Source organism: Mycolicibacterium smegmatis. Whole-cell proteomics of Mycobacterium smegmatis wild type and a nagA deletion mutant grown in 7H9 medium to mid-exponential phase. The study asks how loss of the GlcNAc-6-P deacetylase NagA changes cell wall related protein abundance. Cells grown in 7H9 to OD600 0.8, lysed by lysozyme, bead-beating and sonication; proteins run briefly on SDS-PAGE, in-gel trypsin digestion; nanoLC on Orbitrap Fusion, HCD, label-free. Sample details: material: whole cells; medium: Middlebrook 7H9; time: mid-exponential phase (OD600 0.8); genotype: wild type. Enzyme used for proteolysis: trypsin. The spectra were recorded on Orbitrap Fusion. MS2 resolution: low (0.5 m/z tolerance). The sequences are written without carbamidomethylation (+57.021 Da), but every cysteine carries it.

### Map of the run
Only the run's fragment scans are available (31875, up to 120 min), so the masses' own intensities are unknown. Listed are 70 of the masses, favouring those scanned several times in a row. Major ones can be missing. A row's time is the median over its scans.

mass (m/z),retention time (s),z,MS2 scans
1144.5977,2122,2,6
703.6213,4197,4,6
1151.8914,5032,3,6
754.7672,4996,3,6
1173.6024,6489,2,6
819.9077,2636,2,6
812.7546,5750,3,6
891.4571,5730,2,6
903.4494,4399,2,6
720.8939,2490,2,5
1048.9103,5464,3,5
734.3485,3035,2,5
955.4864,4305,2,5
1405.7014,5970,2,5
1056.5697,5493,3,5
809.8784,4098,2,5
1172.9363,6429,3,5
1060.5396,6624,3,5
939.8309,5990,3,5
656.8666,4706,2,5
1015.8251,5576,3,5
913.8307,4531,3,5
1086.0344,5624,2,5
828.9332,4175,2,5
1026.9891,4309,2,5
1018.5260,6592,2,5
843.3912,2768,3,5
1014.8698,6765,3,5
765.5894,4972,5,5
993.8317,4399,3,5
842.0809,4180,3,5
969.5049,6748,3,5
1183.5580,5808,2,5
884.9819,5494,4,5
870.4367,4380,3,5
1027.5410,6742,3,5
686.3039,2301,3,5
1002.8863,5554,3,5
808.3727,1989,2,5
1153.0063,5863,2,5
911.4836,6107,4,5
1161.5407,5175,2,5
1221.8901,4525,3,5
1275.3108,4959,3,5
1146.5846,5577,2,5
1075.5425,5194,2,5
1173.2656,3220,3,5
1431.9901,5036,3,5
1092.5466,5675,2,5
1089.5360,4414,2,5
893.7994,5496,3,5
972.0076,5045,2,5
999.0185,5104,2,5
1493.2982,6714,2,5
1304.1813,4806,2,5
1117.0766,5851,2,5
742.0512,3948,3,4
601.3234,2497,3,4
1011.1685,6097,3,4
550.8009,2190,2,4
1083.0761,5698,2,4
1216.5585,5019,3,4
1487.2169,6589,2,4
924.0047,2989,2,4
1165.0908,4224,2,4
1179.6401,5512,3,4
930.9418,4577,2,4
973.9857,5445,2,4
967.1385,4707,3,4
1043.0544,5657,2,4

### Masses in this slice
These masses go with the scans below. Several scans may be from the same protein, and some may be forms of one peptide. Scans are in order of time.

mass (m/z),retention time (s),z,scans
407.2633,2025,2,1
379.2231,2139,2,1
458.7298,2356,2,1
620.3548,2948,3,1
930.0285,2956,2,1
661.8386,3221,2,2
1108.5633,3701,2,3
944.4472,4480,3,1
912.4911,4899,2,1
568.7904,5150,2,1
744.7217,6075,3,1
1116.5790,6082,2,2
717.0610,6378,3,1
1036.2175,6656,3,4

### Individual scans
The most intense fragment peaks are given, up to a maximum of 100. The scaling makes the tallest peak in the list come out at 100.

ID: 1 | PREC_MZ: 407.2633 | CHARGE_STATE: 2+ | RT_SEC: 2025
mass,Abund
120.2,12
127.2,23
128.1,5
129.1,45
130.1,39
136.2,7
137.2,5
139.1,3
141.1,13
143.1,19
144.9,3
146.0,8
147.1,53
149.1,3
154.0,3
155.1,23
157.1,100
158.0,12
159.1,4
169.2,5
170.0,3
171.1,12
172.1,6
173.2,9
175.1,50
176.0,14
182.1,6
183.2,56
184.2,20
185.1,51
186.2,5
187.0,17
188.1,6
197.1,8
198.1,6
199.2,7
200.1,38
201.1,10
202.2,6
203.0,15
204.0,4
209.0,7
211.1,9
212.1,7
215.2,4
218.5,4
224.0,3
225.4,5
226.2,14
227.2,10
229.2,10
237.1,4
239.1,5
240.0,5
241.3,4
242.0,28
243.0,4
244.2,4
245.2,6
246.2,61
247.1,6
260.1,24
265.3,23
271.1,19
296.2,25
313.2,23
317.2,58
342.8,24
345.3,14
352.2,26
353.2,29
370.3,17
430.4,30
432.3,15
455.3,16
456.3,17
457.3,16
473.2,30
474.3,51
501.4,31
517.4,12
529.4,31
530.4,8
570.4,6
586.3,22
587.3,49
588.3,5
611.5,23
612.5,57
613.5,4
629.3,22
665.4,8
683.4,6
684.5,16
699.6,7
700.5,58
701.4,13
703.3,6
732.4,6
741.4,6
Identified fragments: 147.1 = y1, 260.1 = y2, 317.2 = y3, 430.4 = y4, 501.4 = y5, 629.3 = y6, 700.5 = y7, 185.1 = b2, 313.2 = b3, 129.1 = y1-18, 683.4 = y7-17, 296.2 = b3-17, 157.1 = a2, 701.4 = y7 M+1
First choice: LAQALGIK, very high
Source protein: Anion-transporting ATPase (MSMEI_6034, I7GFH8)

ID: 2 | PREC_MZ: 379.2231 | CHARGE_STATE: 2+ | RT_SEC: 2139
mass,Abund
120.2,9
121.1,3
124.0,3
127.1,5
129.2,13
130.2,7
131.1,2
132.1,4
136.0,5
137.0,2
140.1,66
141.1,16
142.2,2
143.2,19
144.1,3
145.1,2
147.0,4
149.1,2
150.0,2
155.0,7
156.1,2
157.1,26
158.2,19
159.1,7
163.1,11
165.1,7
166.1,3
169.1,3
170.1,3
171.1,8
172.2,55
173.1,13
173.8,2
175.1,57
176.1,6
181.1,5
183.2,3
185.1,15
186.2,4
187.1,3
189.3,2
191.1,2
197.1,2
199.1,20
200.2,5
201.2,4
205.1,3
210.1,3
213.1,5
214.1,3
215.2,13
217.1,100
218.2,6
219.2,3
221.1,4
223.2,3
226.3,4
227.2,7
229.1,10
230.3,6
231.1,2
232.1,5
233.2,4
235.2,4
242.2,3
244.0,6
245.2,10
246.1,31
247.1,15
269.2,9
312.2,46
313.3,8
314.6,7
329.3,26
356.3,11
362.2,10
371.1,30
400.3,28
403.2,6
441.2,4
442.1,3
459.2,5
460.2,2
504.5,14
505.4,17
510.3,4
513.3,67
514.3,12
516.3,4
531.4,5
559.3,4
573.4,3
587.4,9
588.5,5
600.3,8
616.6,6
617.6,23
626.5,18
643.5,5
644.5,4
Identified fragments: 175.1 = y1, 329.3 = y3, 400.3 = y4, 513.3 = y5, 626.5 = y6, 245.2 = b2, 157.1 = y1-18, 215.2 = y2-17, 312.2 = y3-17, 227.2 = b2-18, 217.1 = a2, 514.3 = y5 M+1
First choice: MLLAPGR, very high
Source protein: Anion-transporting ATPase (MSMEI_6034, I7GFH8)

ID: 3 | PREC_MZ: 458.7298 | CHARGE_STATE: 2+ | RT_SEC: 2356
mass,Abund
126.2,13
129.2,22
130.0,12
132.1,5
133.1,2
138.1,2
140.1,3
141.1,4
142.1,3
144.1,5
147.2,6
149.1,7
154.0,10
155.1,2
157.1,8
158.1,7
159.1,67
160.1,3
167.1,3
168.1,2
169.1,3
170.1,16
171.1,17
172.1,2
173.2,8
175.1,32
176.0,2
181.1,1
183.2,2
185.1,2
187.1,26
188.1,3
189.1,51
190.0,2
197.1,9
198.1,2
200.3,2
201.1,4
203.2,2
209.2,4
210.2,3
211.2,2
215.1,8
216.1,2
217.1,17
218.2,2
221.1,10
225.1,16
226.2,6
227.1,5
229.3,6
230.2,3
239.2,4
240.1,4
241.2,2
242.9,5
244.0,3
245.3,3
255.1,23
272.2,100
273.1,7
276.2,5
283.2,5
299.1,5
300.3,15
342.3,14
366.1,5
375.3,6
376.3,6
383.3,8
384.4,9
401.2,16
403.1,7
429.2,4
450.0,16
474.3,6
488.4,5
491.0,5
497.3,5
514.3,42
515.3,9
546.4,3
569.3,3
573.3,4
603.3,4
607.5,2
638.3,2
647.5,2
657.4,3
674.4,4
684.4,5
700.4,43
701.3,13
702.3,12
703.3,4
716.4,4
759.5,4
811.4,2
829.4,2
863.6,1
Identified fragments: 175.1 = y1, 272.2 = y2, 401.2 = y3, 514.3 = y4, 700.4 = y5, 217.1 = b2, 403.1 = b3, 157.1 = y1-18, 255.1 = y2-17, 497.3 = y4-17, 189.1 = a2, 450.0 = parent-18^2, 159.1 = immonium W, 515.3 = y4 M+1, 701.3 = y5 M+1
First choice: SEWLEPR, very high
Source protein: Acetaldehyde dehydrogenase 2 (mhpF, A0R4S7)

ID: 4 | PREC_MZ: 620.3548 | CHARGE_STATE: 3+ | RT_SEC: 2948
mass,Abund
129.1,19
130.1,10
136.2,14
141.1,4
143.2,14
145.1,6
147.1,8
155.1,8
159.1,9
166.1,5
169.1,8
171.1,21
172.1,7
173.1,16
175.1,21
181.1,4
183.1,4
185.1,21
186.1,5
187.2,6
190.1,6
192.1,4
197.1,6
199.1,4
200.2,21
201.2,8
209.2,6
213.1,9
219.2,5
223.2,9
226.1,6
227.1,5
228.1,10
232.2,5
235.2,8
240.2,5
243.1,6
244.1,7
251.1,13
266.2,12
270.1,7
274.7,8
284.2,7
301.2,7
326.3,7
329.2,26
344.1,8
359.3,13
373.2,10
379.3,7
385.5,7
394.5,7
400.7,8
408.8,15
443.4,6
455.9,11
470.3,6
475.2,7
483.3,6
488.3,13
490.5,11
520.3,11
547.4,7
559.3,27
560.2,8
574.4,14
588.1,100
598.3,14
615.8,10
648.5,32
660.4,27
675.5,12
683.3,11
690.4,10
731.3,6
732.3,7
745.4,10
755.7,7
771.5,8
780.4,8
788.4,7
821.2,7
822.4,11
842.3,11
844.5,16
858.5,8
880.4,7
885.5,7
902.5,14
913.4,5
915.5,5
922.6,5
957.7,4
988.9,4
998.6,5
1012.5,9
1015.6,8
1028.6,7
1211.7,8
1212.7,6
Identified fragments: 175.1 = y1, 359.3 = y3, 488.3 = y4, 559.3 = y5, 660.4 = y6, 788.4 = y7, 902.5 = y8, 1015.6 = y9, 1211.7 = y11, 171.1 = b2, 520.3 = b5, 648.5 = b6, 745.4 = b7, 373.2 = b7^2, 844.5 = b8, 957.7 = b9, 885.5 = y8-17, 143.2 = a2, 560.2 = y5 M+1, 1212.7 = y11 M+1
First choice: VAVLHQPVLNQTAEAIR, very high
Source protein: 3-dehydroquinate synthase (aroB, I7G891)

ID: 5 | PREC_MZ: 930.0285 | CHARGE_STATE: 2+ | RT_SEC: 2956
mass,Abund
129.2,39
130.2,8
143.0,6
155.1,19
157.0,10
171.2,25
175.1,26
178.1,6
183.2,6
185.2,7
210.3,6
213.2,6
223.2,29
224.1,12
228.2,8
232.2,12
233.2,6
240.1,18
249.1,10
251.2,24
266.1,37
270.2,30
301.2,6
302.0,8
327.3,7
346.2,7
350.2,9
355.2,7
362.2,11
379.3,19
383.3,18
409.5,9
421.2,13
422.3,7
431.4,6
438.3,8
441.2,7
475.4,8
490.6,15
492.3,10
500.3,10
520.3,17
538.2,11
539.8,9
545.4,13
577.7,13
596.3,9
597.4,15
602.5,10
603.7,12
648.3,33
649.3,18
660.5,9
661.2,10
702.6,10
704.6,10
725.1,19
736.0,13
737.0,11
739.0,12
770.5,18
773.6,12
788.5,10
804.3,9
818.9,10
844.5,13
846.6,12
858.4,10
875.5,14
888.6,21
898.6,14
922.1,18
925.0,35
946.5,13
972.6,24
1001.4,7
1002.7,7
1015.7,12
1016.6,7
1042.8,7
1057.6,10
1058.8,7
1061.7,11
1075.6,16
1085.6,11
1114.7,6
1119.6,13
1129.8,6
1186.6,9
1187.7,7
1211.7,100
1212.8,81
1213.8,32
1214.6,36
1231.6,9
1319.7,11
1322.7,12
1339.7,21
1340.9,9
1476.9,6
The same neutral mass as scan 4, at another charge and at about the same time. The peaks in common include scan 4's b5, b6, b8, y1, y6, y7, y9 and y11.
Identified fragments: 175.1 = y1, 660.5 = y6, 788.5 = y7, 1015.7 = y9, 1114.7 = y10, 1211.7 = y11, 1339.7 = y12, 1476.9 = y13, 739.0 = y13^2, 171.2 = b2, 383.3 = b4, 520.3 = b5, 648.3 = b6, 844.5 = b8, 157.0 = y1-18, 1322.7 = y12-17, 143.0 = a2, 355.2 = a4, 492.3 = a5, 270.2 = b3 or y2-18, 649.3 = b6 M+1, 1016.6 = y9 M+1, 1212.8 = y11 M+1, 1340.9 = y12 M+1
First choice: VAVLHQPVLNQTAEAIR, very high
Source protein: 3-dehydroquinate synthase (aroB, I7G891)

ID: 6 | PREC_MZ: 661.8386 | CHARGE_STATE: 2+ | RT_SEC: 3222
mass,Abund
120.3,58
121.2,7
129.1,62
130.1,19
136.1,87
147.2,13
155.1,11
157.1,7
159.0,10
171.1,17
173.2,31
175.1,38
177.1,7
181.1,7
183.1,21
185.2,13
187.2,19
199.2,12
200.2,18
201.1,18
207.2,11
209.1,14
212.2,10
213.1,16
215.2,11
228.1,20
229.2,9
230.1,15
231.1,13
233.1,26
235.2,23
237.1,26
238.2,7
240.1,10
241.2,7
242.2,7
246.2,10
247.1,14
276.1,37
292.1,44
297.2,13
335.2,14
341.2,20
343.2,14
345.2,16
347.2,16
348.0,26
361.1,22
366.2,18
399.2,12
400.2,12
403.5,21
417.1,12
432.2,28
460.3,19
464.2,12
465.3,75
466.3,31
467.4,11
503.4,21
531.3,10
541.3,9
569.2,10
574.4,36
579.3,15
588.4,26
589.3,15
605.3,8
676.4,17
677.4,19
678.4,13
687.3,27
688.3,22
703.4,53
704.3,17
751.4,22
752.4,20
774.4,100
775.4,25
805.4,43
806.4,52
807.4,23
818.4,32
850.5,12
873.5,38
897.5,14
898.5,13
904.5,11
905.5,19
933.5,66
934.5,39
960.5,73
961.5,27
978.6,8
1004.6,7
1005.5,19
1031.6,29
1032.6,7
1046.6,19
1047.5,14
Identified fragments: 175.1 = y1, 503.4 = y5, 574.4 = y6, 703.4 = y7, 774.4 = y8, 873.5 = y9, 960.5 = y10, 1031.6 = y11, 129.1 = b2, 292.1 = b3, 978.6 = b11, 157.1 = y1-18, 531.3 = b6-18, 335.2 = a4, 345.2 = b4-18 or y3, 432.2 = b5-18 or y4, 136.1 = immonium Y, 704.3 = y7 M+1, 775.4 = y8 M+1, 961.5 = y10 M+1, 1032.6 = y11 M+1
First choice: AGYASVAEAASGLR, very high
Source protein: CAIB/BAIF family protein (MSMEG_2073, A0QU46)

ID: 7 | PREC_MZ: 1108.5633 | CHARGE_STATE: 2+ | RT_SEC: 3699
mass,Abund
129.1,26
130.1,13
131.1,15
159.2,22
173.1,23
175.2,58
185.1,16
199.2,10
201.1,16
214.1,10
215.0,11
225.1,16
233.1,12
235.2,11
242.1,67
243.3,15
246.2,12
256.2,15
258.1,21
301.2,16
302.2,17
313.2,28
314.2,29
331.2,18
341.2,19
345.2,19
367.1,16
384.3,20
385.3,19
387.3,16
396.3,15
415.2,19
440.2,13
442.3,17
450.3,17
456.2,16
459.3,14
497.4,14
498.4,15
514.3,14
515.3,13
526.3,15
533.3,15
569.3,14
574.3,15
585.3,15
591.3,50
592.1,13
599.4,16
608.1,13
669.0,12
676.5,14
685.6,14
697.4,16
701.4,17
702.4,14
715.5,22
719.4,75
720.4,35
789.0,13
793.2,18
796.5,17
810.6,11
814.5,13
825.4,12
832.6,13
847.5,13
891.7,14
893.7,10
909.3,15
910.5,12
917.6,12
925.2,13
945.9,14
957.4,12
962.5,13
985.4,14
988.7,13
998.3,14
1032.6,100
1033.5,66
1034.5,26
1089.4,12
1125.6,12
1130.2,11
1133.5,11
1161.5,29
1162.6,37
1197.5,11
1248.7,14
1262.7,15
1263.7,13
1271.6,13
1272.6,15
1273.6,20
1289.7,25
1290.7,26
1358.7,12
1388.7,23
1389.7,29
Identified fragments: 175.2 = y1, 331.2 = y3, 591.3 = y5, 719.4 = y6, 1032.6 = y9, 1161.5 = y10, 1289.7 = y11, 1388.7 = y12, 242.1 = b2, 313.2 = b3, 515.3 = b5, 715.5 = b7, 256.2 = y2-18, 314.2 = y3-17, 574.3 = y5-17, 701.4 = y6-18, 1271.6 = y11-18, 1272.6 = y11-17, 225.1 = b2-17, 396.3 = b4-18, 497.4 = b5-18, 498.4 = b5-17, 569.3 = b6-17, 697.4 = b7-18, 910.5 = b9-17, 214.1 = a2, 592.1 = y5 M+1, 720.4 = y6 M+1, 1033.5 = y9 M+1
First choice: LQATTAEIVQEPTDQPYGVR, very high
Source protein: Lyase (MSMEG_0212, A0QNY9)

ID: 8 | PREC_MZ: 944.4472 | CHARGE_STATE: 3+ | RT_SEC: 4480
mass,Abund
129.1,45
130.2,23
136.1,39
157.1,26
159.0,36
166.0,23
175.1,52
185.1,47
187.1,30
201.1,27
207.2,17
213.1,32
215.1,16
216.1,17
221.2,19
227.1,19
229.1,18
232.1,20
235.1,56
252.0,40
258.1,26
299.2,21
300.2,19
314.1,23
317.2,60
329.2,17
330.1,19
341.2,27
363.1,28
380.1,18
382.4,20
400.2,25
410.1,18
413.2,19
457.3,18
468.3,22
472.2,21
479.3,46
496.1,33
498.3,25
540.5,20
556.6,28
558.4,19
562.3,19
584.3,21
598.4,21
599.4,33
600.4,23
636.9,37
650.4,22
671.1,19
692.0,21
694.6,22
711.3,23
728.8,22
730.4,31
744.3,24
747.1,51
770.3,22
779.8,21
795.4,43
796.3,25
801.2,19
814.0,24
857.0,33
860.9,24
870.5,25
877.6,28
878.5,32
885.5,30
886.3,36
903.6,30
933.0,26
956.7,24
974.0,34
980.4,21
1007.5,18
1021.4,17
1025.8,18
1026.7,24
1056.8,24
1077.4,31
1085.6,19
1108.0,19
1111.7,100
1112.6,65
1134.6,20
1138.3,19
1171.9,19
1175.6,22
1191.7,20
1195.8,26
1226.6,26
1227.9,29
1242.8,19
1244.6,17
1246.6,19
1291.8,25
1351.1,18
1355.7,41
Identified fragments: 175.1 = y1, 885.5 = y7, 1111.7 = y9, 1226.6 = y10, 1355.7 = y11, 747.1 = y12^2, 795.4 = y13^2, 317.2 = b3, 1242.8 = b11, 860.9 = b15^2, 974.0 = b17^2, 157.1 = y1-18, 468.3 = y3-17, 185.1 = b2-17, 299.2 = b3-18, 413.2 = b4-17, 878.5 = b8-17, 556.6 = y9^2 or y4, 877.6 = y22^3 or b8-18, 136.1 = immonium Y, 1112.6 = y9 M+1
First choice: SNDLTIHNTFVPHEDPEESLAFYR, high
Source protein: Lyase (MSMEG_0212, A0QNY9)

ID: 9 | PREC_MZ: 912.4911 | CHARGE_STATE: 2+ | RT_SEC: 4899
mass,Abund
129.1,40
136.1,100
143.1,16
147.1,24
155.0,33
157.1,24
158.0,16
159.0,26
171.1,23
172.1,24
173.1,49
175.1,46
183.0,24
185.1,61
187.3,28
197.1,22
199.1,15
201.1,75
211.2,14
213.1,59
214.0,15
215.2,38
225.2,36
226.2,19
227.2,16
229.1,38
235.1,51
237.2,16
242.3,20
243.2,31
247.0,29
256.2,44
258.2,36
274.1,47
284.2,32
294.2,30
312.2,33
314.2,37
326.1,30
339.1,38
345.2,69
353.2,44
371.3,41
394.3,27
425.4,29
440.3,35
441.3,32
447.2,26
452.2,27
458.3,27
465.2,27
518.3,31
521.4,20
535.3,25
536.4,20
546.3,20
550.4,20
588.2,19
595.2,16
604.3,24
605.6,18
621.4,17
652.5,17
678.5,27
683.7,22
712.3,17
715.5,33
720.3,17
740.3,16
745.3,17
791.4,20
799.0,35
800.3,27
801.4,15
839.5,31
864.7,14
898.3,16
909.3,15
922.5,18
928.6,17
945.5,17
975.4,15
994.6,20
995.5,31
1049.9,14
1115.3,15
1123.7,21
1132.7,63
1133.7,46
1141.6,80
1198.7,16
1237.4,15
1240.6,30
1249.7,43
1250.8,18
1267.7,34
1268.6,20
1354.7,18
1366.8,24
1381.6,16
Identified fragments: 839.5 = y7, 1123.7 = y10, 1267.7 = y12, 1366.8 = y13, 175.1 = b2, 274.1 = b3, 345.2 = b4, 458.3 = b5, 129.1 = y1-18, 518.3 = y4-18, 157.1 = b2-18, 256.2 = b3-18, 440.3 = b5-18, 147.1 = y1 or a2, 740.3 = b9-18 or y14^2, 136.1 = immonium Y, 1268.6 = y12 M+1
First choice: SSVAIVGSGNISTDLLYK, very high
Source protein: Acetaldehyde dehydrogenase 2 (mhpF, A0R4S7)

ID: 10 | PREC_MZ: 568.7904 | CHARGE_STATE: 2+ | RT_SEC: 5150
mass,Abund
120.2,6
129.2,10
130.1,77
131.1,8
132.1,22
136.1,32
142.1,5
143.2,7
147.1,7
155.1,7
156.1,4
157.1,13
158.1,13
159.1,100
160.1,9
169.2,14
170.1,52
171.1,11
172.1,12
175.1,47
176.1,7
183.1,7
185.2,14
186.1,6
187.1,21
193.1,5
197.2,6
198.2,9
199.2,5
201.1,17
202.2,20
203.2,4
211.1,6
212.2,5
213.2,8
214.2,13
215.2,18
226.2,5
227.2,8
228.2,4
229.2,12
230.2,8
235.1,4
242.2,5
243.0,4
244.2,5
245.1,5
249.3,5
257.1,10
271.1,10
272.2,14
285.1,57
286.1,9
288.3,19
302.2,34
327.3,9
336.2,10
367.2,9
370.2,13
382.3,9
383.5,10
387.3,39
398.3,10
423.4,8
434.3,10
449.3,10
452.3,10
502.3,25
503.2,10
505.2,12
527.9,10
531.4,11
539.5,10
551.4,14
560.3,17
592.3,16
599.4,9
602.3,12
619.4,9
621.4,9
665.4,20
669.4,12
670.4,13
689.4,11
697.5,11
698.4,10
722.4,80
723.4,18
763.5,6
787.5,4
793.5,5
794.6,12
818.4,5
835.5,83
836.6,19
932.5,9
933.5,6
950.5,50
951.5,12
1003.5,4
Identified fragments: 175.1 = y1, 288.3 = y2, 387.3 = y3, 502.3 = y4, 665.4 = y5, 722.4 = y6, 835.5 = y7, 950.5 = y8, 302.2 = b2, 157.1 = y1-18, 158.1 = y1-17, 818.4 = y7-17, 932.5 = y8-18, 136.1 = immonium Y, 503.2 = y4 M+1, 723.4 = y6 M+1, 836.6 = y7 M+1, 951.5 = y8 M+1
First choice: WDLGYDVLR, very high
Source protein: CAIB/BAIF family protein (MSMEG_2073, A0QU46)

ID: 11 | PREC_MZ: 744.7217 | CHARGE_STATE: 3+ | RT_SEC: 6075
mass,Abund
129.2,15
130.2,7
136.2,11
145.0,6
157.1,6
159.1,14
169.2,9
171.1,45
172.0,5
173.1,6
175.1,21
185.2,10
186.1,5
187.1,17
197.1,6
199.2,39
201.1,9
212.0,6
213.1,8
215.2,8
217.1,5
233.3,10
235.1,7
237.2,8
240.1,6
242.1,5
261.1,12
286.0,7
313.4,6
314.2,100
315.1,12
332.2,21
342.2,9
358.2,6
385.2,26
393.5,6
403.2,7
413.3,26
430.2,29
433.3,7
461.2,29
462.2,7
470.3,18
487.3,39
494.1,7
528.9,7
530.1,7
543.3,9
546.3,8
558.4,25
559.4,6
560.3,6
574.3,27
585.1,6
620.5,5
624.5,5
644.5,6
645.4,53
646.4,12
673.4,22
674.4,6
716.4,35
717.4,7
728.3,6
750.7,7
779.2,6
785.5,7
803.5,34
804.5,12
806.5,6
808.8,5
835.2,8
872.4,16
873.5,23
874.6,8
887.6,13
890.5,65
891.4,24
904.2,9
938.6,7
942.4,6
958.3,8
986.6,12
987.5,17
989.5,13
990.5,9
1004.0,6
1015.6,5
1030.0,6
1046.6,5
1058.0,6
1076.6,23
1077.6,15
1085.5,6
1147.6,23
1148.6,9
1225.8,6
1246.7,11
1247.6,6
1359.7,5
Identified fragments: 175.1 = y1, 430.2 = y4, 487.3 = y5, 558.4 = y6, 645.4 = y7, 716.4 = y8, 803.5 = y9, 890.5 = y10, 989.5 = y11, 1076.6 = y12, 1147.6 = y13, 574.3 = y13^2, 1246.7 = y14, 1359.7 = y15, 199.2 = b2, 314.2 = b3, 413.3 = b4, 673.4 = b6, 986.6 = b9, 1085.5 = b10, 543.3 = b10^2, 157.1 = y1-18, 470.3 = y5-17, 872.4 = y10-18, 171.1 = a2, 385.2 = a4, 873.5 = b8 or b18^2, 136.2 = immonium Y, 559.4 = y6 M+1, 646.4 = y7 M+1, 674.4 = b6 M+1, 717.4 = y8 M+1, 804.5 = y9 M+1, 891.4 = y10 M+1, 990.5 = y11 M+1, 1077.6 = y12 M+1, 1148.6 = y13 M+1, 1247.6 = y14 M+1
First choice: VVDVPYAEIVASVSSASAGPGTR, very high
Source protein: Acetaldehyde dehydrogenase 2 (mhpF, A0R4S7)

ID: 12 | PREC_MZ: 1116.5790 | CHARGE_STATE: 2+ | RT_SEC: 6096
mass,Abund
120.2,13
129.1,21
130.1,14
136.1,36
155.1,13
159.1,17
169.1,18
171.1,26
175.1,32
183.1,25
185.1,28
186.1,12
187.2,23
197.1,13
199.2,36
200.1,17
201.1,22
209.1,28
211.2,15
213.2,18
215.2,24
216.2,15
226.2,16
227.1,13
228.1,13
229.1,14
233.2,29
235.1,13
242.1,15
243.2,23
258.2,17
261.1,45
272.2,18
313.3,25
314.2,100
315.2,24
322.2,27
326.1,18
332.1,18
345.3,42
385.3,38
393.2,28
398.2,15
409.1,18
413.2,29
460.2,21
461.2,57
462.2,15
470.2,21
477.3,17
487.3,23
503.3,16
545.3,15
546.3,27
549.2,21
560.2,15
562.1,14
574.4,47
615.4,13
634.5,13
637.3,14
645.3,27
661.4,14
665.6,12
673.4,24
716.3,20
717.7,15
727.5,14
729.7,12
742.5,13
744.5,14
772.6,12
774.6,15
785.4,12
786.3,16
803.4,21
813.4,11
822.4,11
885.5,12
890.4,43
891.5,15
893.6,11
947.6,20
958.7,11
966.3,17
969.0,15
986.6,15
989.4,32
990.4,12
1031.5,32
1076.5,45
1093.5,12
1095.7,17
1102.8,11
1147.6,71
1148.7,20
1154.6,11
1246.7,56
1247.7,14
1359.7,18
Same neutral mass as scan 11, in a different charge state and at about the same time. The peaks in common include that scan's y9, y10, y11, y12, y13, y13^2, y14 and y15.
Identified fragments: 175.1 = y1, 487.3 = y5, 645.3 = y7, 716.3 = y8, 803.4 = y9, 890.4 = y10, 989.4 = y11, 1076.5 = y12, 1147.6 = y13, 574.4 = y13^2, 1246.7 = y14, 1359.7 = y15, 199.2 = b2, 314.2 = b3, 413.2 = b4, 673.4 = b6, 744.5 = b7, 986.6 = b9, 258.2 = y2-18, 785.4 = y9-18, 171.1 = a2, 385.3 = a4, 136.1 = immonium Y, 891.5 = y10 M+1, 990.4 = y11 M+1, 1148.7 = y13 M+1, 1247.7 = y14 M+1
First choice: VVDVPYAEIVASVSSASAGPGTR, very high
Source protein: Acetaldehyde dehydrogenase 2 (mhpF, A0R4S7)

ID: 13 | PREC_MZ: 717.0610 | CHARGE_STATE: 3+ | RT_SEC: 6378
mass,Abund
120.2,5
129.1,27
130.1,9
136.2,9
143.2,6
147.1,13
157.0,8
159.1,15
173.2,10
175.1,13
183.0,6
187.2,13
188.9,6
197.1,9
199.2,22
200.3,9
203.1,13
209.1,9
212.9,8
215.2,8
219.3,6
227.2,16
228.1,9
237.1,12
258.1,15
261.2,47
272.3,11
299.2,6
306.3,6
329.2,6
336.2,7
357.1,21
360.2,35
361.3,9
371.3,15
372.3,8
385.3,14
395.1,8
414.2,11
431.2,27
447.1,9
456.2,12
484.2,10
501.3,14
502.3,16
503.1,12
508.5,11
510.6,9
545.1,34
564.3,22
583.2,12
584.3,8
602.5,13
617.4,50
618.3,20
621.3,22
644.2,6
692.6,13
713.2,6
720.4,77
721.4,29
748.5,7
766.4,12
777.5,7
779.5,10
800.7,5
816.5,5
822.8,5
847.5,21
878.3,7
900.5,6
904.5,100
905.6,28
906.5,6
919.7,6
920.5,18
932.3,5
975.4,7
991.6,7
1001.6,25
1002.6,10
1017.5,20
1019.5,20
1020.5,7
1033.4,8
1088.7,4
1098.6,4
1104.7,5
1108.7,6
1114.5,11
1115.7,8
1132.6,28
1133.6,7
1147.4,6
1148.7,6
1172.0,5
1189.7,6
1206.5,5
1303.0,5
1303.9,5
Identified fragments: 147.1 = y1, 261.2 = y3, 360.2 = y4, 431.2 = y5, 502.3 = y6, 617.4 = y7, 847.5 = y9, 904.5 = y10, 1017.5 = y11, 157.0 = b2, 272.3 = b3, 385.3 = b4, 484.2 = b5, 621.3 = b6, 720.4 = b7, 1019.5 = b10, 1132.6 = b11, 414.2 = y5-17, 900.5 = b9-18, 991.6 = a10, 129.1 = a2 or y1-18, 361.3 = y4 M+1, 618.3 = y7 M+1, 721.4 = b7 M+1, 905.6 = y10 M+1, 1020.5 = b10 M+1, 1133.6 = b11 M+1
First choice: GVDIVHVPTTLLGMVDAAVGGK, very high
Source protein: 3-dehydroquinate synthase (aroB, I7G891)

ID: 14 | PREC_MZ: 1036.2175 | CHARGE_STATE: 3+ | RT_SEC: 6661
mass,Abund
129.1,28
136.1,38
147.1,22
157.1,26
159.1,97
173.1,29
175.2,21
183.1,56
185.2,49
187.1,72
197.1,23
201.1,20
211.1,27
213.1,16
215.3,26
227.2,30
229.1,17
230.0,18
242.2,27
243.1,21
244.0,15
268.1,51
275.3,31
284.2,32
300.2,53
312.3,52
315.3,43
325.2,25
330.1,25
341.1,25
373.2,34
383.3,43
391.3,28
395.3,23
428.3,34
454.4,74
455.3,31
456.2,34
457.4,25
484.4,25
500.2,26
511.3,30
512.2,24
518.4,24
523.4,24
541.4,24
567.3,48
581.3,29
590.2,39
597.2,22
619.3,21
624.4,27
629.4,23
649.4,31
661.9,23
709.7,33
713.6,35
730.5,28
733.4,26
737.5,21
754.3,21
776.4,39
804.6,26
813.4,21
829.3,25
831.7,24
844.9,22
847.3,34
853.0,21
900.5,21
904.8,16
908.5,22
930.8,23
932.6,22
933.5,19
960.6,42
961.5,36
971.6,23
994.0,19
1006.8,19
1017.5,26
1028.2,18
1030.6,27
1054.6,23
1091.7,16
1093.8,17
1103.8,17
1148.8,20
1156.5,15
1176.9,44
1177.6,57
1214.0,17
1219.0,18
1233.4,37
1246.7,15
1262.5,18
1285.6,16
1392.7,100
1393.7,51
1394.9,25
Identified fragments: 147.1 = y1, 275.3 = y2, 518.4 = y5, 649.4 = y6, 325.2 = y6^2, 1054.6 = y9, 1392.7 = y12, 1176.9 = y21^2, 1233.4 = y22^2, 187.1 = b2, 300.2 = b3, 129.1 = y1-18, 500.2 = y5-18, 383.3 = b4-18, 624.4 = b7-18, 737.5 = b8-18, 159.1 = a2, 1030.6 = parent-18^3, 136.1 = immonium Y, 1393.7 = y12 M+1
First choice: SVLTALGLPITYDADALPQLLEYMAGDKK, high
Source protein: 3-dehydroquinate synthase (aroB, I7G891)

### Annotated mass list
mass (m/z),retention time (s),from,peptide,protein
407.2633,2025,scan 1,LAQALGIK,Anion-transporting ATPase (I7GFH8)
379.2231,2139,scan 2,MLLAPGR,Anion-transporting ATPase (I7GFH8)
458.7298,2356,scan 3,SEWLEPR,mhpF
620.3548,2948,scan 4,VAVLHQPVLNQTAEAIR,aroB
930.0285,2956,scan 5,VAVLHQPVLNQTAEAIR,aroB
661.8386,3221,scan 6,AGYASVAEAASGLR,CAIB/BAIF family protein (A0QU46)
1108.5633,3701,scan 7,LQATTAEIVQEPTDQPYGVR,Lyase (A0QNY9)
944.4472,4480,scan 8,SNDLTIHNTFVPHEDPEESLAFYR,Lyase (A0QNY9)
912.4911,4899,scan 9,SSVAIVGSGNISTDLLYK,mhpF
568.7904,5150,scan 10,WDLGYDVLR,CAIB/BAIF family protein (A0QU46)
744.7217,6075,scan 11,VVDVPYAEIVASVSSASAGPGTR,mhpF
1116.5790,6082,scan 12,VVDVPYAEIVASVSSASAGPGTR,mhpF
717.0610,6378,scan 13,GVDIVHVPTTLLGMVDAAVGGK,aroB
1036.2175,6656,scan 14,SVLTALGLPITYDADALPQLLEYMAGDKK,aroB

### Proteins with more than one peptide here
- Scans 1 and 2: 2 peptides of Anion-transporting ATPase (MSMEI_6034, I7GFH8). These scans cover residues 61-68 and 182-188 of its 376 residues.
- Scans 3, 9, 11 and 12: 3 peptides of Acetaldehyde dehydrogenase 2 (mhpF, A0R4S7). These scans cover residues 5-22, 26-32 and 142-164 of its 307 residues.
- Scans 4, 5, 13 and 14: 3 peptides of 3-dehydroquinate synthase (aroB, I7G891). These scans cover residues 37-53, 120-141 and 293-321 of its 377 residues.
- Scans 6 and 10: 2 peptides of CAIB/BAIF family protein (MSMEG_2073, A0QU46). These scans cover residues 106-114 and 138-151 of its 400 residues.
- Scans 7 and 8: 2 peptides of Lyase (MSMEG_0212, A0QNY9). These scans cover residues 2-25 and 101-120 of its 139 residues.